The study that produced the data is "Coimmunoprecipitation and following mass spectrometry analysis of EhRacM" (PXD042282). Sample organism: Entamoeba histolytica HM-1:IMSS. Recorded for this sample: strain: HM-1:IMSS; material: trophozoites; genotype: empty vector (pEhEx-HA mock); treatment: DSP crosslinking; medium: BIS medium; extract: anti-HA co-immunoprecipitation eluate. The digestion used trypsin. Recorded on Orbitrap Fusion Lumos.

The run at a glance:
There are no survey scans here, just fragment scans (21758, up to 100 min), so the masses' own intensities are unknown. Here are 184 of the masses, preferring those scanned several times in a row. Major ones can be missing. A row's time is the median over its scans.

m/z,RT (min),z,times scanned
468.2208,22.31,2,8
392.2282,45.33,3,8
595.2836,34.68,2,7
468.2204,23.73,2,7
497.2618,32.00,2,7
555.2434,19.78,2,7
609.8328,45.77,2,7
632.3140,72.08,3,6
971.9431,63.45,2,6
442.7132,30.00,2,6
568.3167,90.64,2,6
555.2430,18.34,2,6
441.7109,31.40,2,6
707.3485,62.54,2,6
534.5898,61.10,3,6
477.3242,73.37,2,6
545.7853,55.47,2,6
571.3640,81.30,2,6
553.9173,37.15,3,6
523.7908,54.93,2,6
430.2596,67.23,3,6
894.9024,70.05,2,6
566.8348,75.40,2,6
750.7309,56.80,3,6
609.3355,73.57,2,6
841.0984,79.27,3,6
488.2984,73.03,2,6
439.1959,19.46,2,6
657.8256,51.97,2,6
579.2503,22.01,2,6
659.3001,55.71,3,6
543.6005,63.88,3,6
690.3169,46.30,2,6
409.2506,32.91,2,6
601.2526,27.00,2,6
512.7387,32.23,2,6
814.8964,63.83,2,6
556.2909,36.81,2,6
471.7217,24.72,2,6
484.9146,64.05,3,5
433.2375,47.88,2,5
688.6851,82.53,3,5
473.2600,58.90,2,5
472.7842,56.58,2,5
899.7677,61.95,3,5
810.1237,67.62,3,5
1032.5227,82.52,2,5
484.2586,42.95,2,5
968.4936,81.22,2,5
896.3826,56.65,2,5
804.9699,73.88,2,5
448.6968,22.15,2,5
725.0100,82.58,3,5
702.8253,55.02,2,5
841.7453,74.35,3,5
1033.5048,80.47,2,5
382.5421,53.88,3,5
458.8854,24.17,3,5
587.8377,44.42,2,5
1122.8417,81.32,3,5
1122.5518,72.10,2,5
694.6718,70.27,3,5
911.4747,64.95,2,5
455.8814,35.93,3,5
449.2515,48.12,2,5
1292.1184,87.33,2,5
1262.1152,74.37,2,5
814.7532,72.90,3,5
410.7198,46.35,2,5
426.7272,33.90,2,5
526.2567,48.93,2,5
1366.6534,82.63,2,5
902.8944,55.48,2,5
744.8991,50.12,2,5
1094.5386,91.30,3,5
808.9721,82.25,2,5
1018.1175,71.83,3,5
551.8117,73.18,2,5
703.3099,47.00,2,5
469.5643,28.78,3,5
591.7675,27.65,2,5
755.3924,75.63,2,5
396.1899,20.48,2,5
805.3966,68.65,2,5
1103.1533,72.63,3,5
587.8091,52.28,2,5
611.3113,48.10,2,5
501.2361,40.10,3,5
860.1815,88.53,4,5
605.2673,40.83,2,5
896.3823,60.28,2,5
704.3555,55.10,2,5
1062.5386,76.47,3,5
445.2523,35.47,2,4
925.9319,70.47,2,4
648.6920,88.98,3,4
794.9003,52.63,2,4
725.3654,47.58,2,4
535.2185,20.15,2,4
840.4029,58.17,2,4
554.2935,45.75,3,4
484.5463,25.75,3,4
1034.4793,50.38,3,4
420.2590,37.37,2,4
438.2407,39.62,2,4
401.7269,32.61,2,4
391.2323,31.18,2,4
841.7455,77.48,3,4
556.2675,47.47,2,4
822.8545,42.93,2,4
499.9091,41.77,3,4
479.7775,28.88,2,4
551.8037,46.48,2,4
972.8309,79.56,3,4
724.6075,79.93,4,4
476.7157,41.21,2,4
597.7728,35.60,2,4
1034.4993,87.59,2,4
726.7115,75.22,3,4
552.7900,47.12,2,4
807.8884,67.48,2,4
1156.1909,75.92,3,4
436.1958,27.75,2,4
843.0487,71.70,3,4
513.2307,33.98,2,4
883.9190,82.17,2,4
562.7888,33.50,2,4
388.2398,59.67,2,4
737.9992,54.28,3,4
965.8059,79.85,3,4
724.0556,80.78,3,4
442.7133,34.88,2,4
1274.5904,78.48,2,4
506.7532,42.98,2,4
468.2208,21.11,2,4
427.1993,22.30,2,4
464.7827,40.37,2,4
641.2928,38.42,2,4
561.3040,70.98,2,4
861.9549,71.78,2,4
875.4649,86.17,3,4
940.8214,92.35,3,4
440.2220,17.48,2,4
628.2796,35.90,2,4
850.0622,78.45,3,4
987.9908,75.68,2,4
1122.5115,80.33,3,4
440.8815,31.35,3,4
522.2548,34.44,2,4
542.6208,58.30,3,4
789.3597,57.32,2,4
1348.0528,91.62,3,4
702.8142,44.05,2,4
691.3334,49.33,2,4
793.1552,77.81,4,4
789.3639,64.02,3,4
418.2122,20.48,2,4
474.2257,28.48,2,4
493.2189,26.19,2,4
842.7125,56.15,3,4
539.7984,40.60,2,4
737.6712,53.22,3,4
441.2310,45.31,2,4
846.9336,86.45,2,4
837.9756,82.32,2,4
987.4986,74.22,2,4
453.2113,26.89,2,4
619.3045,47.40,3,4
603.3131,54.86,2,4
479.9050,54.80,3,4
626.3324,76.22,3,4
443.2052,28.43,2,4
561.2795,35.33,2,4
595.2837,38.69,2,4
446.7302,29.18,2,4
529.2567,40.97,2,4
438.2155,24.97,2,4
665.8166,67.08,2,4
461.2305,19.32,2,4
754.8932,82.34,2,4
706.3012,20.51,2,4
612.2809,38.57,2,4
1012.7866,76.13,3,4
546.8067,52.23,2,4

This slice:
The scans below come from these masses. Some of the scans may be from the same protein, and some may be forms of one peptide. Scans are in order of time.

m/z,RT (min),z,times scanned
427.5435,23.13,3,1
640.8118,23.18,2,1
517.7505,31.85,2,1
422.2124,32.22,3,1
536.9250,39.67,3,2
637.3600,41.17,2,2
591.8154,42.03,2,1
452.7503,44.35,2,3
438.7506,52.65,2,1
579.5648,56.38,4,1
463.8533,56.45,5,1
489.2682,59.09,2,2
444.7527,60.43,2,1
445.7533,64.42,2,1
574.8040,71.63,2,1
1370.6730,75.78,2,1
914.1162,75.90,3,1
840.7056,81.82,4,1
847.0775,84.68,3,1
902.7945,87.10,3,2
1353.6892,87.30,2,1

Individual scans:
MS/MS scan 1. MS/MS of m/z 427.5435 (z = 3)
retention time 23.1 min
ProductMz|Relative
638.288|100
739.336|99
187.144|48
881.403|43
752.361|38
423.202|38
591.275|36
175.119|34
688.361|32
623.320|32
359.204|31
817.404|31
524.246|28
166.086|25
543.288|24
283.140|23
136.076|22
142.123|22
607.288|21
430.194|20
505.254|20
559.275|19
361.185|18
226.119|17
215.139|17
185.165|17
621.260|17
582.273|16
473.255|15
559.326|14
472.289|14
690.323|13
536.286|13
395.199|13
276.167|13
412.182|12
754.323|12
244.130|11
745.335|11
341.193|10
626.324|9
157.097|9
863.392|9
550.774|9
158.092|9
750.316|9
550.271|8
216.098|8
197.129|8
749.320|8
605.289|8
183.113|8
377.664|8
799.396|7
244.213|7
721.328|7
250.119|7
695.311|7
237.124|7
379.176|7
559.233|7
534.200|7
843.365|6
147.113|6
Ions assigned:
m/z 175.119: y1 +R
m/z 276.167: y2 +T
m/z 423.202: y3 +M(+15.99)
m/z 536.286: y4 +I
m/z 623.320: y5 +S
m/z 752.361: y6 +E
m/z 881.403: y7 +E
m/z 505.254: y8(2+) +K
m/z 591.275: y10(2+) +GD
m/z 157.097: b2 +VG
m/z 745.335: b7
m/z 158.092: y1-17
m/z 359.204: y3-64
m/z 472.289: y4-64
m/z 688.361: y6-64
m/z 817.404: y7-64
m/z 863.392: y7-18
m/z 473.255: y8-64(2+)
m/z 559.275: y10-64(2+)
m/z 582.273: y10-18(2+)
m/z 244.130: a3
m/z 430.194: internal-GDKE
Likeliest peptide: VGDKEESIM(+15.99)TR
Confidence: near certain
Could also be: n/a
Probably mixed in: ITNYGER, 2+, precursor 426.71. Ions: b2 215.139, y3 361.185, y4 524.246, y5 638.288, y6 739.336

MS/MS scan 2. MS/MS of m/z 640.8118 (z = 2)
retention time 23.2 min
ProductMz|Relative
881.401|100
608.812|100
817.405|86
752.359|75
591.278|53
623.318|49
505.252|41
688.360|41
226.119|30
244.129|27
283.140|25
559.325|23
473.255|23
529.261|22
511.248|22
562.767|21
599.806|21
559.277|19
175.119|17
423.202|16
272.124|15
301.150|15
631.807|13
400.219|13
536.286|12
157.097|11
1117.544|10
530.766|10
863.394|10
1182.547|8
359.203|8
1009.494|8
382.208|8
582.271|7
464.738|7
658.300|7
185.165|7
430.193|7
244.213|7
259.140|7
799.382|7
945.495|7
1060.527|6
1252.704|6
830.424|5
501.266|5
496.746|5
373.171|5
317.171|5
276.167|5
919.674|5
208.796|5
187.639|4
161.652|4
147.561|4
The same neutral mass as scan 1, at another charge and at about the same time. Shared peaks include that scan's y2, y3, y4, y5, y6, y7, y8(2+) and y10(2+).
Ions assigned:
m/z 175.119: y1 +R
m/z 276.167: y2 +T
m/z 423.202: y3 +M(+15.99)
m/z 536.286: y4 +I
m/z 623.318: y5 +S
m/z 752.359: y6 +E
m/z 881.401: y7 +E
m/z 1009.494: y8 +K
m/z 505.252: y8(2+)
m/z 562.767: y9(2+) +D
m/z 591.278: y10(2+) +G
m/z 157.097: b2 +VG
m/z 272.124: b3 +D
m/z 400.219: b4 +K
m/z 529.261: b5 +E
m/z 658.300: b6 +E
m/z 373.171: b7(2+) +S
m/z 259.140: y2-17
m/z 359.203: y3-64
m/z 688.360: y6-64
m/z 817.405: y7-64
m/z 863.394: y7-18
m/z 945.495: y8-64
m/z 473.255: y8-64(2+)
m/z 1060.527: y9-64
m/z 530.766: y9-64(2+)
m/z 1117.544: y10-64
m/z 559.277: y10-64(2+)
m/z 582.271: y10-18(2+)
m/z 382.208: b4-18
m/z 511.248: b5-18
m/z 244.129: a3
m/z 501.266: a5
m/z 608.812: precursor-64(2+)
m/z 631.807: precursor-18(2+)
m/z 301.150: internal-GDK
m/z 430.193: internal-GDKE
Likeliest peptide: VGDKEESIM(+15.99)TR
Confidence: near certain
Could also be: n/a

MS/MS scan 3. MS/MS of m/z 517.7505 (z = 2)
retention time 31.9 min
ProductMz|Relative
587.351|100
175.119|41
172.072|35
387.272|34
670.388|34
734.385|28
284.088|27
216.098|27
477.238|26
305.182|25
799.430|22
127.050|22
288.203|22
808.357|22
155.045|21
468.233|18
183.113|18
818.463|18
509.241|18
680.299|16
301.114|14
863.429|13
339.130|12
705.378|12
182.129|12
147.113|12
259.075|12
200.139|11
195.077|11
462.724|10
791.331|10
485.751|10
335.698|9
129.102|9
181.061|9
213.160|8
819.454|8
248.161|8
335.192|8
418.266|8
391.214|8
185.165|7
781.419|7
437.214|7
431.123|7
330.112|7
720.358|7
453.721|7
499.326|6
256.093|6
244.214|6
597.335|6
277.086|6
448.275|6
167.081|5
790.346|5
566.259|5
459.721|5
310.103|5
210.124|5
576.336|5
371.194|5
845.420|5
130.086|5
Ions assigned:
m/z 175.119: y1 +R
m/z 288.203: y2 +L
m/z 387.272: y3 +V
m/z 587.351: y5 +AE
m/z 734.385: y6 +M(+15.99)
m/z 863.429: y7 +E
m/z 172.072: b2 +GN
m/z 301.114: b3 +E
m/z 670.388: y6-64
m/z 799.430: y7-64
m/z 845.420: y7-18
m/z 155.045: b2-17
m/z 284.088: b3-17
m/z 431.123: b4-17
m/z 485.751: precursor-64(2+)
m/z 509.241: precursor-17(2+)
Likeliest peptide: GNEM(+15.99)AEVLR
Confidence: near certain
Could also be: n/a
Probably mixed in: QVQNEFDR, 2+, precursor 518.25. Ions: y3 437.214, y4 566.259, y5 680.299, y6 808.357

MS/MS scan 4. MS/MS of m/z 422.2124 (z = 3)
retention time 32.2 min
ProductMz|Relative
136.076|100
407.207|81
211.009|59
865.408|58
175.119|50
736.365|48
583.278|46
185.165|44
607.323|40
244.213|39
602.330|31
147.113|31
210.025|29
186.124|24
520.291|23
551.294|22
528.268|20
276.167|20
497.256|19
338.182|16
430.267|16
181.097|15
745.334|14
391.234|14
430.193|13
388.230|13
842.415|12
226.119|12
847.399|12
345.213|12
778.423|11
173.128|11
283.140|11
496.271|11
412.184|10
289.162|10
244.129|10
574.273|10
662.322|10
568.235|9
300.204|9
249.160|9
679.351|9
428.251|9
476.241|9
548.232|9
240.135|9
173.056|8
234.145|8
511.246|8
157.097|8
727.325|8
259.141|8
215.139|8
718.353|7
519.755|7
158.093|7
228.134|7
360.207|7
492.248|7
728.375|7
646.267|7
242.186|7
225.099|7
Against scan 1, this peptide measures about 15.99 Da lighter. The peaks in common include scan 1's b2, b7, y1 and y2. Moved by the same mass: that scan's y3 to 407.207, y4 to 520.291, y5 to 607.323, y6 to 736.365, y7 to 865.408.
Ions assigned:
m/z 175.119: y1 +R
m/z 276.167: y2 +T
m/z 407.207: y3 +M
m/z 520.291: y4 +I
m/z 607.323: y5 +S
m/z 736.365: y6 +E
m/z 865.408: y7 +E
m/z 497.256: y8(2+) +K
m/z 583.278: y10(2+) +GD
m/z 157.097: b2 +VG
m/z 745.334: b7
m/z 158.093: y1-17
m/z 259.141: y2-17
m/z 718.353: y6-18
m/z 847.399: y7-18
m/z 574.273: y10-18(2+)
m/z 511.246: b5-18
m/z 727.325: b7-18
m/z 244.129: a3
m/z 430.193: internal-GDKE
Likeliest peptide: VGDKEESIMTR
Confidence: near certain
Could also be: n/a

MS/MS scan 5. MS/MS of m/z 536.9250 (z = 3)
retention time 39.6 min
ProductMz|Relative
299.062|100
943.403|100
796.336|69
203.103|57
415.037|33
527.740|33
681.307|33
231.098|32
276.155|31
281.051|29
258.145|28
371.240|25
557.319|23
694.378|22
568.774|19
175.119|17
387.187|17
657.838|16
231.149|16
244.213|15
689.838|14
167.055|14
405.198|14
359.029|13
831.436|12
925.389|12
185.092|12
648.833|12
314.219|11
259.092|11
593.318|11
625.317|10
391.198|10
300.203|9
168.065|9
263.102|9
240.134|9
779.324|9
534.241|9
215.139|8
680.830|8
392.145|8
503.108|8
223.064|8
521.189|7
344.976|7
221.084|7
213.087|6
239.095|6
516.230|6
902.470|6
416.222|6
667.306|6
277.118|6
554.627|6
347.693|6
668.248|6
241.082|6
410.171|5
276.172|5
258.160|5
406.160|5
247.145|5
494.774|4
Ions assigned:
m/z 175.119: y1 +R
m/z 371.240: y3 +PV
m/z 557.319: y4 +W
m/z 694.378: y5 +H
m/z 347.693: y5(2+)
m/z 831.436: y6 +H
m/z 416.222: y6(2+)
m/z 902.470: y7 +A
m/z 568.774: y9(2+) +SM(+15.99)
m/z 625.317: y10(2+) +L
m/z 689.838: y11(2+) +E
m/z 231.098: b2 +TE
m/z 593.318: y10-64(2+)
m/z 657.838: y11-64(2+)
m/z 680.830: y11-18(2+)
m/z 213.087: b2-18
m/z 203.103: a2
Likeliest peptide: TEELSM(+15.99)AHHWPVR
Confidence: near certain
Could also be: n/a
Probably mixed in: KFDFEEEK, 2+, precursor 536.25. Ions: y2 276.155, b2 276.172, b3 391.198, y3 405.198, y4 534.241, b5 667.306, y5 681.307, y6 796.336, b7 925.389, y7 943.403

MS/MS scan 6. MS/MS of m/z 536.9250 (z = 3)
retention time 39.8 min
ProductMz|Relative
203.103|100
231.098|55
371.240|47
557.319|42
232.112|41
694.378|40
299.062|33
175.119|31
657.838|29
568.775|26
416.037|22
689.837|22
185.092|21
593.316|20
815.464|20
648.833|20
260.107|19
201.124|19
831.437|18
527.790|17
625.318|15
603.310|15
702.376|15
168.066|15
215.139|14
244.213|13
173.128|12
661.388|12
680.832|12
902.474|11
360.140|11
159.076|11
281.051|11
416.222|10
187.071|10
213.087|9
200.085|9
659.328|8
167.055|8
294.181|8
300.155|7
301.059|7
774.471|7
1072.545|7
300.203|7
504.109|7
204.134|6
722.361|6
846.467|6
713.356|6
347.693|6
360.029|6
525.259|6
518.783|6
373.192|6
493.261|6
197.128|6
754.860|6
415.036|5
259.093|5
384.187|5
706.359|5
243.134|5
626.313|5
Same precursor as scan 5 and at about the same time. The peaks in common include scan 5's y5, y5(2+), y6, y6(2+), y7, y9(2+), y10(2+) and y11(2+).
Ions assigned:
m/z 175.119: y1 +R
m/z 371.240: y3 +PV
m/z 557.319: y4 +W
m/z 694.378: y5 +H
m/z 347.693: y5(2+)
m/z 831.437: y6 +H
m/z 416.222: y6(2+)
m/z 902.474: y7 +A
m/z 525.259: y8(2+) +M(+15.99)
m/z 568.775: y9(2+) +S
m/z 625.318: y10(2+) +L
m/z 689.837: y11(2+) +E
m/z 231.098: b2 +TE
m/z 360.140: b3 +E
m/z 493.261: y8-64(2+)
m/z 1072.545: y9-64
m/z 593.316: y10-64(2+)
m/z 657.838: y11-64(2+)
m/z 680.832: y11-18(2+)
m/z 213.087: b2-18
m/z 203.103: a2
m/z 173.128: internal-LS-28
m/z 197.128: internal-PV
m/z 201.124: internal-LS
m/z 215.139: internal-EL-28
m/z 243.134: internal-EL
m/z 259.093: internal-EE
Likeliest peptide: TEELSM(+15.99)AHHWPVR
Confidence: near certain
Could also be: n/a
Probably mixed in: C(+57.02)VIVGDGAVGK, 2+, precursor 537.78. Ions: y2 204.134, b2 260.107, b3 373.192, y7 603.310, y8 702.376, y9 815.464

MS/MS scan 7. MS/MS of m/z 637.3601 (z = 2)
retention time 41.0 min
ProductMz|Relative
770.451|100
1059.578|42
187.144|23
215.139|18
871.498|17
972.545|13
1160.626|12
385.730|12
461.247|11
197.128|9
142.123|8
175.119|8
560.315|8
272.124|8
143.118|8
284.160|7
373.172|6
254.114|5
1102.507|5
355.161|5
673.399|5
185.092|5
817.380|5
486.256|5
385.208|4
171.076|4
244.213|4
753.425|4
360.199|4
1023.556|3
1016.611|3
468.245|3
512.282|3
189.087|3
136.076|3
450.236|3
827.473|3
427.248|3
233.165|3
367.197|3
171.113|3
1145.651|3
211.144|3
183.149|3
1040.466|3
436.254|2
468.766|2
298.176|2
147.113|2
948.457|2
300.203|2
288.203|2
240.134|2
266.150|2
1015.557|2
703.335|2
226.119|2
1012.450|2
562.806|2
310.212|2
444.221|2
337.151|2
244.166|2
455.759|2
Ions assigned:
m/z 175.119: y1 +R
m/z 360.199: y3 +GQ
m/z 461.247: y4 +T
m/z 560.315: y5 +V
m/z 673.399: y6 +L
m/z 770.451: y7 +P
m/z 385.730: y7(2+)
m/z 871.498: y8 +T
m/z 436.254: y8(2+)
m/z 972.545: y9 +T
m/z 1059.578: y10 +S
m/z 1160.626: y11 +T
m/z 215.139: b2 +IT
m/z 444.221: y4-17
m/z 753.425: y7-17
m/z 427.248: y8-18(2+)
m/z 197.128: b2-18
m/z 284.160: b3-18
m/z 385.208: b4-18
m/z 486.256: b5-18
m/z 187.144: a2
m/z 171.076: internal-TS-18
m/z 183.149: internal-PL-28
m/z 189.087: internal-TS
m/z 211.144: internal-PL
m/z 310.212: internal-PLV
Likeliest peptide: ITSTTPLVTGQR
Confidence: near certain
Could also be: n/a

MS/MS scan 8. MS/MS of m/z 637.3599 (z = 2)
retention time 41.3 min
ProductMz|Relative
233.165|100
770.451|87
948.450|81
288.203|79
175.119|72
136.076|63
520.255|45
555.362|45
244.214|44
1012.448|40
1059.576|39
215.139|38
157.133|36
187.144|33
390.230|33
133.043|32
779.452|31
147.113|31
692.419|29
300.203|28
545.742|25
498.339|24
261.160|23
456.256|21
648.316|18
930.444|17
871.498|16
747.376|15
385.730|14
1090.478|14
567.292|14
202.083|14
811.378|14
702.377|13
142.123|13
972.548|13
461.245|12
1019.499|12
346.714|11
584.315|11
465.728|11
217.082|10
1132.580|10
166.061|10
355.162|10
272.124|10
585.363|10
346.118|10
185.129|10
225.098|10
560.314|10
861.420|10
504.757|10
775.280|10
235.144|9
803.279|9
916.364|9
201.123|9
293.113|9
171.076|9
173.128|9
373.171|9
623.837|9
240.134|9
The same precursor as scan 7 and at about the same time. The peaks in common include scan 7's y1, y4, y5, y7, y7(2+), y8, y9 and y10.
Ions assigned:
m/z 175.119: y1 +R
m/z 461.245: y4 +TGQ
m/z 560.314: y5 +V
m/z 770.451: y7 +PL
m/z 385.730: y7(2+)
m/z 871.498: y8 +T
m/z 972.548: y9 +T
m/z 1059.576: y10 +S
m/z 215.139: b2 +IT
m/z 187.144: a2
Likeliest peptide: ITSTTPLVTGQR
Confidence: near certain
Could also be: n/a

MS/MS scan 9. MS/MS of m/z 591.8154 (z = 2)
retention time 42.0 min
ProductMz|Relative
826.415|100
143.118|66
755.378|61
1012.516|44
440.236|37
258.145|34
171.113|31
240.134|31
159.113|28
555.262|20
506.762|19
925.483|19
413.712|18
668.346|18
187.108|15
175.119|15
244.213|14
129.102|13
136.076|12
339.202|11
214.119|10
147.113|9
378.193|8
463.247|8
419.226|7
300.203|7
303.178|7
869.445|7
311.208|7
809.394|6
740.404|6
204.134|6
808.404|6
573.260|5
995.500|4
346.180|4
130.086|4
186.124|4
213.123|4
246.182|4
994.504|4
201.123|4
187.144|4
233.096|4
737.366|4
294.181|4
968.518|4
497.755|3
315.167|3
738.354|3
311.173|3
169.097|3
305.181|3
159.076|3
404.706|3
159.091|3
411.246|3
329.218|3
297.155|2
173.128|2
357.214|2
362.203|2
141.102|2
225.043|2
Ions assigned:
m/z 175.119: y1 +R
m/z 303.178: y2 +Q
m/z 440.236: y3 +H
m/z 555.262: y4 +D
m/z 668.346: y5 +L
m/z 755.378: y6 +S
m/z 378.193: y6(2+)
m/z 826.415: y7 +A
m/z 413.712: y7(2+)
m/z 925.483: y8 +V
m/z 463.247: y8(2+)
m/z 1012.516: y9 +S
m/z 506.762: y9(2+)
m/z 171.113: b2 +GI
m/z 258.145: b3 +S
m/z 357.214: b4 +V
m/z 737.366: y6-18
m/z 738.354: y6-17
m/z 808.404: y7-18
m/z 809.394: y7-17
m/z 404.706: y7-18(2+)
m/z 994.504: y9-18
m/z 497.755: y9-18(2+)
m/z 240.134: b3-18
m/z 339.202: b4-18
m/z 143.118: a2
m/z 329.218: a4
m/z 159.076: internal-AS
m/z 159.113: internal-SV-28
m/z 169.097: internal-SV-18
m/z 173.128: internal-IS-28
m/z 187.108: internal-SV
m/z 201.123: internal-IS
m/z 995.500: y9-18 M+1
Likeliest peptide: GISVASLDHQR
Confidence: near certain
Could also be: n/a

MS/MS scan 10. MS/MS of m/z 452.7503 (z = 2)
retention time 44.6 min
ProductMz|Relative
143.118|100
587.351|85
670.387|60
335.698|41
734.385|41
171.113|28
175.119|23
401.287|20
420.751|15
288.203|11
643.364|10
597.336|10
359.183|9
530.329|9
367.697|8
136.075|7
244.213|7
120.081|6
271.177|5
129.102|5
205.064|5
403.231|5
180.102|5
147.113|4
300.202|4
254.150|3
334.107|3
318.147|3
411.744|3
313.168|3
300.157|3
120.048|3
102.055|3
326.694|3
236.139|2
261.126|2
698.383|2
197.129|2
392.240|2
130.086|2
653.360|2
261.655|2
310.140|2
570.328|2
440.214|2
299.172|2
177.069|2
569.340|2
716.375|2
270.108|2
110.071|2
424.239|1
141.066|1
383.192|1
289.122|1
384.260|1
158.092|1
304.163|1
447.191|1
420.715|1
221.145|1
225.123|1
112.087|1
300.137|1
Ions assigned:
m/z 175.119: y1 +R
m/z 288.203: y2 +I
m/z 401.287: y3 +I
m/z 530.329: y4 +E
m/z 587.351: y5 +G
m/z 734.385: y6 +M(+15.99)
m/z 367.697: y6(2+)
m/z 424.239: y7(2+) +L
m/z 171.113: b2 +GL
m/z 318.147: b3 +M(+15.99)
m/z 158.092: y1-17
m/z 271.177: y2-17
m/z 384.260: y3-17
m/z 569.340: y5-18
m/z 570.328: y5-17
m/z 670.387: y6-64
m/z 716.375: y6-18
m/z 335.698: y6-64(2+)
m/z 359.183: y6-17(2+)
m/z 392.240: y7-64(2+)
m/z 254.150: b3-64
m/z 300.137: b3-18
m/z 440.214: b5-64
m/z 143.118: a2
m/z 420.751: precursor-64(2+)
m/z 177.069: internal-M(+15.99)G-28
m/z 205.064: internal-M(+15.99)G
m/z 261.126: internal-LM(+15.99)
m/z 300.157: internal-GEI
m/z 334.107: internal-M(+15.99)GE
m/z 447.191: internal-LM(+15.99)GE
m/z 102.055: E immonium
m/z 112.087: R-17 immonium
Likeliest peptide: GLM(+15.99)GEIIR
Confidence: near certain
Could also be: n/a

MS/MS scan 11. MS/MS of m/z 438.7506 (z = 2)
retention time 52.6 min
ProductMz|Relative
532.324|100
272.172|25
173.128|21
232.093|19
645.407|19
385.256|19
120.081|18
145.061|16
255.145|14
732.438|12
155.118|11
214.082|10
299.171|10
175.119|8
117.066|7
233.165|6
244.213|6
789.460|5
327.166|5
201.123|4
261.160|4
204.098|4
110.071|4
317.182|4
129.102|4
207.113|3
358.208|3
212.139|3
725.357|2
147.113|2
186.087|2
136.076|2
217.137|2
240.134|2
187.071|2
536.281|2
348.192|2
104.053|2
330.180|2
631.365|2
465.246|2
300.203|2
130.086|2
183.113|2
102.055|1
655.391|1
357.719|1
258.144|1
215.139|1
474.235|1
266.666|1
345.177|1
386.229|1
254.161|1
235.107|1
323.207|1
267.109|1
Ions assigned:
m/z 175.119: y1 +R
m/z 272.172: y2 +P
m/z 385.256: y3 +I
m/z 532.324: y4 +F
m/z 266.666: y4(2+)
m/z 645.407: y5 +I
m/z 323.207: y5(2+)
m/z 732.438: y6 +S
m/z 789.460: y7 +G
m/z 145.061: b2 +SG
m/z 232.093: b3 +S
m/z 345.177: b4 +I
m/z 254.161: y2-18
m/z 255.145: y2-17
m/z 357.719: y6-18(2+)
m/z 358.208: y6-17(2+)
m/z 386.229: y7-18(2+)
m/z 214.082: b3-18
m/z 327.166: b4-18
m/z 474.235: b5-18
m/z 117.066: a2
m/z 204.098: a3
m/z 317.182: a4
m/z 173.128: internal-SI-28
m/z 183.113: internal-SI-18
m/z 201.123: internal-SI
m/z 233.165: internal-IF-28
m/z 240.134: internal-GSI-18
m/z 258.144: internal-GSI
m/z 261.160: internal-IF
m/z 330.180: internal-SIF-18
m/z 348.192: internal-SIF
m/z 120.081: F immonium
Likeliest peptide: SGSIFIPR
Confidence: near certain
Could also be: n/a

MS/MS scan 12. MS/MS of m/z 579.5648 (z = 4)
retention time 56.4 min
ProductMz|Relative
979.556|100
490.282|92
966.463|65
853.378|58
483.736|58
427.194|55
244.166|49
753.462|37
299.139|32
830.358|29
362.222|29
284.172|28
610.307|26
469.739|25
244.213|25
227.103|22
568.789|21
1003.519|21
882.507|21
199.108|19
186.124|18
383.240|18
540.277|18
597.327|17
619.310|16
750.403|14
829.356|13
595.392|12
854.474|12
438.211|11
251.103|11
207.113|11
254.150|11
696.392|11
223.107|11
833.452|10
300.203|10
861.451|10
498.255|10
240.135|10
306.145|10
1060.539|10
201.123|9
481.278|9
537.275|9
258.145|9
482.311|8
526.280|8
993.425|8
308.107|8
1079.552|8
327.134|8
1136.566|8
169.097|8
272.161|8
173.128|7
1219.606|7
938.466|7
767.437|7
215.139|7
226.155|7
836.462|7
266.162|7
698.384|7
Ions assigned:
m/z 284.172: y2 +HK
m/z 383.240: y3 +V
m/z 482.311: y4 +V
m/z 595.392: y5 +L
m/z 753.462: y7 +SA
m/z 882.507: y8 +E
m/z 979.556: y9 +P
m/z 490.282: y9(2+)
m/z 186.124: b2 +KG
m/z 438.211: b4 +DH
m/z 537.275: b5 +V
m/z 853.378: b9
m/z 427.194: b9(2+)
m/z 966.463: b10 +I
m/z 483.736: b10(2+)
m/z 1079.552: b11 +I
m/z 540.277: b11(2+)
m/z 1136.566: b12 +G
m/z 568.789: b12(2+)
m/z 619.310: b13(2+) +T
m/z 266.162: y2-18
m/z 481.278: y9-18(2+)
m/z 169.097: b2-17
m/z 1219.606: b13-18
m/z 610.307: b13-18(2+)
m/z 938.466: a10
m/z 173.128: internal-TV-28
m/z 199.108: internal-PE-28
m/z 201.123: internal-TV
m/z 227.103: internal-PE
m/z 240.135: internal-GTV-18
m/z 254.150: internal-IGT-18
m/z 258.145: internal-GTV
m/z 272.161: internal-IGT
m/z 498.255: internal-PESAL
m/z 597.327: internal-PESALV
Likeliest peptide: KGDHVSGGDIIGTVPESALVVHK
Confidence: near certain
Could also be: n/a

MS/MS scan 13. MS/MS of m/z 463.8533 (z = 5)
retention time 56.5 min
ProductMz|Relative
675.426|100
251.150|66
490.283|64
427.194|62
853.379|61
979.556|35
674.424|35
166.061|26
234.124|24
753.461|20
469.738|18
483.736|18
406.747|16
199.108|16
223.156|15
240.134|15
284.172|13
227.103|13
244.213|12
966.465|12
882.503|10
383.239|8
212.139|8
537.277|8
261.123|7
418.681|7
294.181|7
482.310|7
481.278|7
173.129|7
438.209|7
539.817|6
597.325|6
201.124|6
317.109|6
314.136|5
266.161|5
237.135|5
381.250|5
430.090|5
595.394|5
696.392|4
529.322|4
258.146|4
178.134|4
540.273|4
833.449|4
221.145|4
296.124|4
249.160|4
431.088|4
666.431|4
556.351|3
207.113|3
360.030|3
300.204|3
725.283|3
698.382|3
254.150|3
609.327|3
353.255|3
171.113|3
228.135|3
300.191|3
The same neutral mass as scan 12, in a different charge state and at about the same time. Recurring here: that scan's y2, y3, y4, y5, y7, y8, y9 and y9(2+).
Ions assigned:
m/z 284.172: y2 +HK
m/z 383.239: y3 +V
m/z 482.310: y4 +V
m/z 595.394: y5 +L
m/z 666.431: y6 +A
m/z 753.461: y7 +S
m/z 882.503: y8 +E
m/z 979.556: y9 +P
m/z 490.283: y9(2+)
m/z 539.817: y10(2+) +V
m/z 438.209: b4
m/z 537.277: b5 +V
m/z 853.379: b9
m/z 427.194: b9(2+)
m/z 966.465: b10 +I
m/z 483.736: b10(2+)
m/z 540.273: b11(2+) +I
m/z 266.161: y2-18
m/z 481.278: y9-18(2+)
m/z 418.681: b9-17(2+)
m/z 171.113: internal-IG
m/z 173.129: internal-TV-28
m/z 199.108: internal-PE-28
m/z 201.124: internal-TV
m/z 227.103: internal-PE
m/z 237.135: internal-HV
m/z 240.134: internal-GTV-18
m/z 258.146: internal-GTV
m/z 296.124: internal-PES-18
m/z 314.136: internal-PES
m/z 317.109: internal-SGGD
m/z 597.325: internal-PESALV
Likeliest peptide: KGDHVSGGDIIGTVPESALVVHK
Confidence: near certain
Could also be: n/a

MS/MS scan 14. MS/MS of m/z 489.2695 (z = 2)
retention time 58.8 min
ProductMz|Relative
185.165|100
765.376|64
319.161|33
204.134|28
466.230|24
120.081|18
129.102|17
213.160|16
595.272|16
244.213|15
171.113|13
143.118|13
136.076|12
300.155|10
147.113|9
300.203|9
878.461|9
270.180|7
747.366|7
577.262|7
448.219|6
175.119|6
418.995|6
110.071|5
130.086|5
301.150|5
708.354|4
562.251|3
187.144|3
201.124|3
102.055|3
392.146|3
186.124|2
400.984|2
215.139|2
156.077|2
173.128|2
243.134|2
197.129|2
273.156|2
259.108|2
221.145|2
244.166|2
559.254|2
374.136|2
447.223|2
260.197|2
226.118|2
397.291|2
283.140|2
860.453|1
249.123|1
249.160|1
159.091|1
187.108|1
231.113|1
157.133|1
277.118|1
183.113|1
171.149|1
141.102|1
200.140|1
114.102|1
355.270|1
Ions assigned:
m/z 147.113: y1 +K
m/z 204.134: y2 +G
m/z 319.161: y3 +N(+0.98)
m/z 466.230: y4 +F
m/z 595.272: y5 +E
m/z 708.354: y6 +I
m/z 765.376: y7 +G
m/z 878.461: y8 +I
m/z 213.160: b2 +VI
m/z 270.180: b3 +G
m/z 129.102: y1-18
m/z 130.086: y1-17
m/z 186.124: y2-18
m/z 187.108: y2-17
m/z 301.150: y3-18
m/z 448.219: y4-18
m/z 577.262: y5-18
m/z 747.366: y7-18
m/z 860.453: y8-18
m/z 185.165: a2
m/z 143.118: internal-IG-28
m/z 171.113: internal-IG
m/z 215.139: internal-IE-28
m/z 243.134: internal-IE
m/z 249.123: internal-EF-28
m/z 259.108: internal-EF-18
m/z 277.118: internal-EF
m/z 300.155: internal-GIE
m/z 374.136: internal-EFN(+0.98)-18
m/z 392.146: internal-EFN(+0.98)
m/z 447.223: internal-GIEF
m/z 102.055: E immonium
m/z 120.081: F immonium
Likeliest peptide: VIGIEFN(+0.98)GK
Confidence: near certain
Could also be: n/a

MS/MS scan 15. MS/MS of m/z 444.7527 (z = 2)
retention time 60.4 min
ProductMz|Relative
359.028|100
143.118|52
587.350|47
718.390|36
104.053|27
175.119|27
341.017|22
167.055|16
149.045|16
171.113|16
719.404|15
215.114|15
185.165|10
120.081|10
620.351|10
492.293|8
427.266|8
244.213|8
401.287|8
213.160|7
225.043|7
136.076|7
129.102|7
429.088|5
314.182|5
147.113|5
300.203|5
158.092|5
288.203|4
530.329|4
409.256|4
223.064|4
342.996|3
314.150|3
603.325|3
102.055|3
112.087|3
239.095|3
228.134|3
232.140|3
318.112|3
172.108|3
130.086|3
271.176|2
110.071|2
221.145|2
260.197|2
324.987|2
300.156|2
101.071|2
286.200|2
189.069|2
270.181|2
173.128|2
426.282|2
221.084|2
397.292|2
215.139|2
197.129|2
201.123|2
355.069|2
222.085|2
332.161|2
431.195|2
Compared with scan 10, the neutral mass is about 16.00 Da lighter. Shared peaks include that scan's b2, y1, y2, y3, y4 and y5. Moved by the same mass: scan 10's y6 to 718.390.
Ions assigned:
m/z 175.119: y1 +R
m/z 288.203: y2 +I
m/z 401.287: y3 +I
m/z 530.329: y4 +E
m/z 587.350: y5 +G
m/z 718.390: y6 +M
m/z 171.113: b2 +GL
m/z 158.092: y1-17
m/z 271.176: y2-17
m/z 143.118: a2
m/z 300.156: internal-GEI
m/z 318.112: internal-MGE
m/z 431.195: internal-LMGE
m/z 102.055: E immonium
m/z 104.053: M immonium
m/z 112.087: R-17 immonium
Likeliest peptide: GLMGEIIR
Confidence: near certain
Could also be: n/a

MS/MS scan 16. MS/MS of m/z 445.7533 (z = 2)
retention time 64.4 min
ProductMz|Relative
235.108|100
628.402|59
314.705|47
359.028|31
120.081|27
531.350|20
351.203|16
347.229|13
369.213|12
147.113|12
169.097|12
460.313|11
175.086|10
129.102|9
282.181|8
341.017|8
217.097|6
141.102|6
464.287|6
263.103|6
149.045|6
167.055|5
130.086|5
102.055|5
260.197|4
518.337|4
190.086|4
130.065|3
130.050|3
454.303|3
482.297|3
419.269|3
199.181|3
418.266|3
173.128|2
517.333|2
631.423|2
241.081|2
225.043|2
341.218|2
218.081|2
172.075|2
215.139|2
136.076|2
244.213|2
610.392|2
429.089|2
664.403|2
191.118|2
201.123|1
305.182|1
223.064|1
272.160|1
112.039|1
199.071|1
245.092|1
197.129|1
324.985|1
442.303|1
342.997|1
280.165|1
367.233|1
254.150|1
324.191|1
Ions assigned:
m/z 147.113: y1 +K
m/z 260.197: y2 +I
m/z 347.229: y3 +S
m/z 460.313: y4 +L
m/z 531.350: y5 +A
m/z 628.402: y6 +P
m/z 314.705: y6(2+)
m/z 263.103: b2 +DF
m/z 129.102: y1-18
m/z 130.086: y1-17
m/z 442.303: y4-18
m/z 610.392: y6-18
m/z 245.092: b2-18
m/z 235.108: a2
m/z 141.102: internal-PA-28
m/z 169.097: internal-PA
m/z 173.128: internal-LS-28
m/z 201.123: internal-LS
m/z 254.150: internal-ALS-18
m/z 272.160: internal-ALS
m/z 282.181: internal-PAL
m/z 369.213: internal-PALS
m/z 482.297: internal-PALSI
m/z 120.081: F immonium
Likeliest peptide: DFPALSIK
Confidence: near certain
Could also be: n/a

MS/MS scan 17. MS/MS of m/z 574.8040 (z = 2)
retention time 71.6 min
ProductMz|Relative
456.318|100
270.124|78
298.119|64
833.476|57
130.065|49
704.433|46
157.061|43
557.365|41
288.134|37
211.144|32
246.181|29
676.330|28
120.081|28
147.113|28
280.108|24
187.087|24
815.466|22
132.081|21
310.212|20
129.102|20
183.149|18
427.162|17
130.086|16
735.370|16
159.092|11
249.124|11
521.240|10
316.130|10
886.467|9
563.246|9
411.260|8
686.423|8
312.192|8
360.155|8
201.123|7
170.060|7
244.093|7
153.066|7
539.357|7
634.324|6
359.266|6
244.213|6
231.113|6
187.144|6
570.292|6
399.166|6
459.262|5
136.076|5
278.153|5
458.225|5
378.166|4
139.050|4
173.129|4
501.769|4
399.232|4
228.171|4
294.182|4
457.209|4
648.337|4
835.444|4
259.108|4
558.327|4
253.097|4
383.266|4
Ions assigned:
m/z 147.113: y1 +K
m/z 246.181: y2 +V
m/z 359.266: y3 +L
m/z 456.318: y4 +P
m/z 557.365: y5 +T
m/z 704.433: y6 +F
m/z 833.476: y7 +E
m/z 316.130: b2 +EW
m/z 129.102: y1-18
m/z 130.086: y1-17
m/z 228.171: y2-18
m/z 539.357: y5-18
m/z 686.423: y6-18
m/z 815.466: y7-18
m/z 501.769: y8-17(2+)
m/z 298.119: b2-18
m/z 427.162: b3-18
m/z 288.134: a2
m/z 183.149: internal-PL-28
m/z 211.144: internal-PL
m/z 231.113: internal-FT-18
m/z 249.124: internal-FT
m/z 294.182: internal-TPL-18
m/z 310.212: internal-PLV
m/z 312.192: internal-TPL
m/z 360.155: internal-EFT-18
m/z 378.166: internal-EFT
m/z 411.260: internal-TPLV
m/z 459.262: internal-FTPL
m/z 120.081: F immonium
m/z 159.092: W immonium
Likeliest peptide: EWEFTPLVK
Confidence: near certain
Could also be: n/a
Probably mixed in: KFGDDLPLVTINEMK, 3+, precursor 573.97. Ions: y2 278.153, y4 521.240, b5 563.246, y5 634.324, b6 676.330, y6 735.370, b8 886.467

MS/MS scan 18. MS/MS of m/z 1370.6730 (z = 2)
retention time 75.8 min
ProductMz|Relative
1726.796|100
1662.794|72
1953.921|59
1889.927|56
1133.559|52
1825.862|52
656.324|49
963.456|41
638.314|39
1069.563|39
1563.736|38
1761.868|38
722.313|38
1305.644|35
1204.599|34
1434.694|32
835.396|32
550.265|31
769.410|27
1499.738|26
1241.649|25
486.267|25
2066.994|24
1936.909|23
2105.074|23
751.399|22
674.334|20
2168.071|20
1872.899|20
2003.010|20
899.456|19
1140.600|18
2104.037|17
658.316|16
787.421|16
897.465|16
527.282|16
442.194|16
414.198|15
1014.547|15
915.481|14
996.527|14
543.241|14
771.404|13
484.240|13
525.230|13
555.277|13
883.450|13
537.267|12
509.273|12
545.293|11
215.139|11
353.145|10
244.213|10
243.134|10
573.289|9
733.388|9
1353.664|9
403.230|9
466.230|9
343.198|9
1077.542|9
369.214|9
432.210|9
Ions assigned:
m/z 403.230: y3 +VER
m/z 550.265: y4 +M(+15.99)
m/z 722.313: y6 +GD
m/z 835.396: y7 +L
m/z 963.456: y8 +Q
m/z 1133.559: y10 +GL
m/z 1204.599: y11 +A
m/z 1305.644: y12 +T
m/z 1434.694: y13 +E
m/z 1563.736: y14 +E
m/z 1726.796: y15 +Y
m/z 1825.862: y16 +V
m/z 1953.921: y17 +Q
m/z 2066.994: y18 +I
m/z 2168.071: y19 +T
m/z 243.134: b2 +LE
m/z 573.289: b6
m/z 674.334: b7 +T
m/z 787.421: b8 +I
m/z 915.481: b9 +Q
m/z 1014.547: b10 +V
m/z 486.267: y4-64
m/z 658.316: y6-64
m/z 771.404: y7-64
m/z 899.456: y8-64
m/z 1069.563: y10-64
m/z 1140.600: y11-64
m/z 1241.649: y12-64
m/z 1499.738: y14-64
m/z 1662.794: y15-64
m/z 1761.868: y16-64
m/z 1889.927: y17-64
m/z 1936.909: y17-17
m/z 2003.010: y18-64
m/z 484.240: b5-18
m/z 555.277: b6-18
m/z 656.324: b7-18
m/z 769.410: b8-18
m/z 897.465: b9-18
m/z 996.527: b10-18
m/z 215.139: a2
m/z 545.293: a6
m/z 343.198: internal-TIQ
m/z 414.198: internal-QLGD
Likeliest peptide: LEGTTATIQVYEETAGLQLGDM(+15.99)VER
Confidence: near certain
Could also be: n/a

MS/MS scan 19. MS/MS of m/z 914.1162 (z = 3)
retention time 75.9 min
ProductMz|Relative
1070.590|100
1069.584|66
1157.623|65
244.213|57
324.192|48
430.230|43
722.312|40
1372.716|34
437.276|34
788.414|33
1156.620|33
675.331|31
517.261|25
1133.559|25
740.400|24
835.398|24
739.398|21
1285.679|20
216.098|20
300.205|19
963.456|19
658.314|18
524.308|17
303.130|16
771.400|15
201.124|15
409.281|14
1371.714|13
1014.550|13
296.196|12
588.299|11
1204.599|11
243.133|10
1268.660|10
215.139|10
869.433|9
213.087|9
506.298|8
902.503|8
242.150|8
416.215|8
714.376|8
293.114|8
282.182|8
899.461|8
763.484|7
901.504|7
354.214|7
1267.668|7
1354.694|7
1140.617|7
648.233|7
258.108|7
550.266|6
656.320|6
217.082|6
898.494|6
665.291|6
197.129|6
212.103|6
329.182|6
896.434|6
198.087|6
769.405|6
Same neutral mass as scan 18, at another charge and at about the same time. Recurring here: scan 18's b2, b10, y4, y6, y7, y8, y10 and y11.
Ions assigned:
m/z 550.266: y4
m/z 665.291: y5 +D
m/z 722.312: y6 +G
m/z 835.398: y7 +L
m/z 963.456: y8 +Q
m/z 1133.559: y10 +GL
m/z 1204.599: y11 +A
m/z 243.133: b2 +LE
m/z 1014.550: b10
m/z 658.314: y6-64
m/z 771.400: y7-64
m/z 899.461: y8-64
m/z 656.320: b7-18
m/z 769.405: b8-18
m/z 215.139: a2
Likeliest peptide: LEGTTATIQVYEETAGLQLGDM(+15.99)VER
Confidence: very likely
Could also be: n/a

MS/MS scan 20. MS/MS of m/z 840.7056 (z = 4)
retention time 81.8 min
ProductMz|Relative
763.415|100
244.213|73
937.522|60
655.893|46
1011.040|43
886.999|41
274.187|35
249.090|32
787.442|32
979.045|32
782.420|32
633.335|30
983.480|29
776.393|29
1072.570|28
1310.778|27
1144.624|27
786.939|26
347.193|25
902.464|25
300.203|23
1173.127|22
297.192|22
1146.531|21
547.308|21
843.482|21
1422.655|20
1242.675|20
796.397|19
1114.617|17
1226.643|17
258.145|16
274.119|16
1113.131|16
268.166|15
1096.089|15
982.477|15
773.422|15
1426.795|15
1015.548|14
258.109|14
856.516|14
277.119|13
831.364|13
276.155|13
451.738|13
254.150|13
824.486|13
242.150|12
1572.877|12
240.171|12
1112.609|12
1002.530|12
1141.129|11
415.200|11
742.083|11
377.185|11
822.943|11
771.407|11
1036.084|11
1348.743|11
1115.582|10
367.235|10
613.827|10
Ions assigned:
m/z 276.155: y2 +EK
m/z 347.193: y3 +A
m/z 547.308: y5 +SI
m/z 856.516: y8 +PLV
m/z 1310.778: y12
m/z 655.893: y12(2+)
m/z 1572.877: y14 +FD
m/z 786.939: y14(2+)
m/z 843.482: y15(2+) +I
m/z 886.999: y16(2+) +S
m/z 937.522: y17(2+) +T
m/z 1011.040: y18(2+) +M(+15.99)
m/z 1096.089: y20(2+) +GI
m/z 1144.624: y21(2+) +P
m/z 763.415: y21(3+)
m/z 1173.127: y22(2+) +G
m/z 782.420: y22(3+)
m/z 249.090: b2 +TM(+15.99)
m/z 377.185: b3 +K
m/z 773.422: b7
m/z 902.464: b8 +E
m/z 451.738: b8(2+)
m/z 1015.548: b9 +L
m/z 1072.570: b10 +G
m/z 1226.643: b12 +PG
m/z 613.827: b12(2+)
m/z 258.145: y2-18
m/z 979.045: y18-64(2+)
m/z 1002.530: y18-17(2+)
m/z 1141.129: y22-64(2+)
m/z 242.150: internal-IQ
m/z 268.166: internal-LGP
m/z 415.200: internal-PGIM(+15.99)
m/z 787.442: y14(2+) M+1
Likeliest peptide: TM(+15.99)KPLSVELGPGIM(+15.99)TSIFDGIQRPLVSIAEK
Confidence: near certain
Could also be: n/a

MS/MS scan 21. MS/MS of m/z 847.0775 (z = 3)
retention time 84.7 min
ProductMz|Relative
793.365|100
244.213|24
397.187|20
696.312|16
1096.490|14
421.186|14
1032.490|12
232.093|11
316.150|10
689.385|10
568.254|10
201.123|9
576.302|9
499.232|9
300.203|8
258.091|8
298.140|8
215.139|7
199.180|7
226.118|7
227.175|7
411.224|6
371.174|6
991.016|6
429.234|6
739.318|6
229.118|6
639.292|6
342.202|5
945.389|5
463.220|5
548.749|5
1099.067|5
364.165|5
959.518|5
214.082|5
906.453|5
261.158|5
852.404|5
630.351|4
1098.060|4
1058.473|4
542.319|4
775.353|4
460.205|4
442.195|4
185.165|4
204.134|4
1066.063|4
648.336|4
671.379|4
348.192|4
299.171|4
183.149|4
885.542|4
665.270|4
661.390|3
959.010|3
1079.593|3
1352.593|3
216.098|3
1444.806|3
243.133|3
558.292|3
Ions assigned:
m/z 204.134: y2 +GK
m/z 364.165: y3 +C(+57.02)
m/z 421.186: y4 +G
m/z 568.254: y5 +F
m/z 639.292: y6 +A
m/z 696.312: y7 +G
m/z 793.365: y8 +P
m/z 397.187: y8(2+)
m/z 906.453: y9 +I
m/z 227.175: b2 +IL
m/z 342.202: b3 +D
m/z 429.234: b4 +S
m/z 542.319: b5 +L
m/z 689.385: b6 +F
m/z 411.224: b4-18
m/z 671.379: b6-18
m/z 199.180: a2
m/z 661.390: a6
m/z 201.123: internal-SL
m/z 216.098: internal-GGT
m/z 226.118: internal-PGA
m/z 229.118: internal-LD
m/z 258.091: internal-PC(+57.02)
m/z 261.158: internal-LF
m/z 298.140: internal-LDS-18
m/z 299.171: internal-IQG
m/z 316.150: internal-LDS
m/z 348.192: internal-SLF
m/z 371.174: internal-PC(+57.02)I
m/z 463.220: internal-DSLF
m/z 499.232: internal-PC(+57.02)IQ
Likeliest peptide: ILDSLFPC(+57.02)IQGGTC(+57.02)AIPGAFGC(+57.02)GK
Confidence: near certain
Could also be: n/a

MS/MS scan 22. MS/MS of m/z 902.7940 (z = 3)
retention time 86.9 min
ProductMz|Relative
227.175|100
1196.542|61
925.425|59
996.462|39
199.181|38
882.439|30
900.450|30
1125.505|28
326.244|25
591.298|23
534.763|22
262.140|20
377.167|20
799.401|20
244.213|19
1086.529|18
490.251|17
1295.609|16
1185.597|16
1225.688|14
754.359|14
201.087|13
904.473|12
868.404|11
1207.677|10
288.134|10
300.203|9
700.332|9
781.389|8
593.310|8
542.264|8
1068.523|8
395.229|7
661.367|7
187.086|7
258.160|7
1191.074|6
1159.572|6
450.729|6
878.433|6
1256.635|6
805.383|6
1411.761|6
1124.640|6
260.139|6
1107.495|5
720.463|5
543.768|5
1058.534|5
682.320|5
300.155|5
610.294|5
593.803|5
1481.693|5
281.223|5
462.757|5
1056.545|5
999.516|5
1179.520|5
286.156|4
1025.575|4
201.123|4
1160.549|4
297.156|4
Ions assigned:
m/z 262.140: y2 +DK
m/z 377.167: y3 +D
m/z 490.251: y4 +L
m/z 591.298: y5 +T
m/z 754.359: y6 +Y
m/z 868.404: y7 +N
m/z 925.425: y8 +G
m/z 996.462: y9 +A
m/z 1125.505: y10 +E
m/z 1196.542: y11 +A
m/z 1295.609: y12 +V
m/z 1481.693: y13 +W
m/z 1191.074: y22(2+)
m/z 227.175: b2 +IL
m/z 326.244: b3 +V
m/z 720.463: b7
m/z 1025.575: b10 +M(+15.99)GT
m/z 1124.640: b11 +V
m/z 1225.688: b12 +T
m/z 1411.761: b13 +W
m/z 1107.495: y10-18
m/z 1179.520: y11-17
m/z 1207.677: b12-18
m/z 199.181: a2
m/z 201.087: internal-AE
m/z 201.123: internal-TV
m/z 258.160: internal-WV-28
m/z 260.139: internal-TW-28
m/z 286.156: internal-WV
m/z 288.134: internal-TW
m/z 300.155: internal-VAE
m/z 395.229: internal-VPPT
m/z 542.264: internal-PPTVM(+15.99)
Likeliest peptide: ILVPPTVM(+15.99)GTVTWVAEAGNYTLDDK
Confidence: near certain
Could also be: n/a

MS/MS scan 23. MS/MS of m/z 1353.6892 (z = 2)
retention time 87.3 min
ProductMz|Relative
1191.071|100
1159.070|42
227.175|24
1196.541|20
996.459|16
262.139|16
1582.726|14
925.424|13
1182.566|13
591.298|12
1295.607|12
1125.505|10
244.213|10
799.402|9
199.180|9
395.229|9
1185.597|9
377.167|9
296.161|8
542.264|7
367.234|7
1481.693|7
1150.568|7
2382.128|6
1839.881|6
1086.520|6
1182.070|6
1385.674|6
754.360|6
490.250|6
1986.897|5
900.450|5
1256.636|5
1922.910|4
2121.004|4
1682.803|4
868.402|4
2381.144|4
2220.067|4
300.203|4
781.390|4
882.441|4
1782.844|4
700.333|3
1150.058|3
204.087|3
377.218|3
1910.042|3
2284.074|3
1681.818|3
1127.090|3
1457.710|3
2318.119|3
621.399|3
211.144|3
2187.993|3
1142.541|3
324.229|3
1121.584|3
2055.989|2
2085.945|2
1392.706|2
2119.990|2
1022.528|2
Same neutral mass as scan 22, at another charge and at about the same time. Shared peaks include that scan's y7, y8, y9, y10, y11, y12, y13 and y22(2+).
Ions assigned:
m/z 262.139: y2 +DK
m/z 377.167: y3 +D
m/z 490.250: y4 +L
m/z 591.298: y5 +T
m/z 754.360: y6 +Y
m/z 868.402: y7 +N
m/z 925.424: y8 +G
m/z 996.459: y9 +A
m/z 1125.505: y10 +E
m/z 1196.541: y11 +A
m/z 1295.607: y12 +V
m/z 1481.693: y13 +W
m/z 1582.726: y14 +T
m/z 1681.818: y15 +V
m/z 1782.844: y16 +T
m/z 1839.881: y17 +G
m/z 1986.897: y18 +M(+15.99)
m/z 2284.074: y21 +PTV
m/z 1142.541: y21(2+)
m/z 2381.144: y22 +P
m/z 1191.071: y22(2+)
m/z 227.175: b2 +IL
m/z 621.399: b6
m/z 1922.910: y18-64
m/z 2220.067: y21-64
m/z 1159.070: y22-64(2+)
m/z 1182.070: y22-18(2+)
m/z 1182.566: y22-17(2+)
m/z 199.180: a2
m/z 296.161: internal-PPT
m/z 395.229: internal-VPPT
m/z 542.264: internal-PPTVM(+15.99)
m/z 2382.128: y22 M+1
Likeliest peptide: ILVPPTVM(+15.99)GTVTWVAEAGNYTLDDK
Confidence: near certain
Could also be: n/a

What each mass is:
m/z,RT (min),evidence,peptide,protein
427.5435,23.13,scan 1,VGDKEESIM(+15.99)TR,H(+)-transporting two-sector ATPase (A0A8U0WNY3)
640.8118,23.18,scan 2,VGDKEESIM(+15.99)TR,H(+)-transporting two-sector ATPase (A0A8U0WNY3)
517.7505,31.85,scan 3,GNEM(+15.99)AEVLR,H(+)-transporting two-sector ATPase (A0A8U0WNY3)
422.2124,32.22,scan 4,VGDKEESIMTR,H(+)-transporting two-sector ATPase (A0A8U0WNY3)
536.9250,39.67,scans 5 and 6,TEELSM(+15.99)AHHWPVR,H(+)-transporting two-sector ATPase (A0A8U0WNY3)
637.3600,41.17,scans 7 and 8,ITSTTPLVTGQR,H(+)-transporting two-sector ATPase (A0A8U0WNY3)
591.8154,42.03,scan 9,GISVASLDHQR,H(+)-transporting two-sector ATPase (A0A8U0WNY3)
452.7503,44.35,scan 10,GLM(+15.99)GEIIR,H(+)-transporting two-sector ATPase (A0A8U0WNY3)
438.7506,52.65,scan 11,SGSIFIPR,H(+)-transporting two-sector ATPase (A0A8U0WNY3)
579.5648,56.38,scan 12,KGDHVSGGDIIGTVPESALVVHK,H(+)-transporting two-sector ATPase (A0A8U0WNY3)
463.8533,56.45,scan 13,KGDHVSGGDIIGTVPESALVVHK,H(+)-transporting two-sector ATPase (A0A8U0WNY3)
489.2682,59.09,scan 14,VIGIEFN(+0.98)GK,H(+)-transporting two-sector ATPase (A0A8U0WNY3)
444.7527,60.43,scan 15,GLMGEIIR,H(+)-transporting two-sector ATPase (A0A8U0WNY3)
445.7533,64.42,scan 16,DFPALSIK,H(+)-transporting two-sector ATPase (A0A8U0WNY3)
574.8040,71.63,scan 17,EWEFTPLVK,H(+)-transporting two-sector ATPase (A0A8U0WNY3)
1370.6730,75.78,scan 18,LEGTTATIQVYEETAGLQLGDM(+15.99)VER,H(+)-transporting two-sector ATPase (A0A8U0WNY3)
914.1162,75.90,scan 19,LEGTTATIQVYEETAGLQLGDM(+15.99)VER,H(+)-transporting two-sector ATPase (A0A8U0WNY3)
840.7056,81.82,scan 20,TM(+15.99)KPLSVELGPGIM(+15.99)TSIFDGIQRPLVSIAEK,H(+)-transporting two-sector ATPase (A0A8U0WNY3)
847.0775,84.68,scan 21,ILDSLFPC(+57.02)IQGGTC(+57.02)AIPGAFGC(+57.02)GK,H(+)-transporting two-sector ATPase (A0A8U0WNY3)
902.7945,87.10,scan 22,ILVPPTVM(+15.99)GTVTWVAEAGNYTLDDK,H(+)-transporting two-sector ATPase (A0A8U0WNY3)
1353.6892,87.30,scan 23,ILVPPTVM(+15.99)GTVTWVAEAGNYTLDDK,H(+)-transporting two-sector ATPase (A0A8U0WNY3)

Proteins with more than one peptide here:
- Scans 1, 2, 3, 4, 5, 6, 7, 8, 9, 10, 11, 12, 13, 14, 15, 16, 17, 18, 19, 20, 21, 22 and 23: 15 peptides of H(+)-transporting two-sector ATPase (EHI_043010, A0A8U0WNY3). These scans cover residues 43-204, 213-248 and 273-300 of its 607 residues.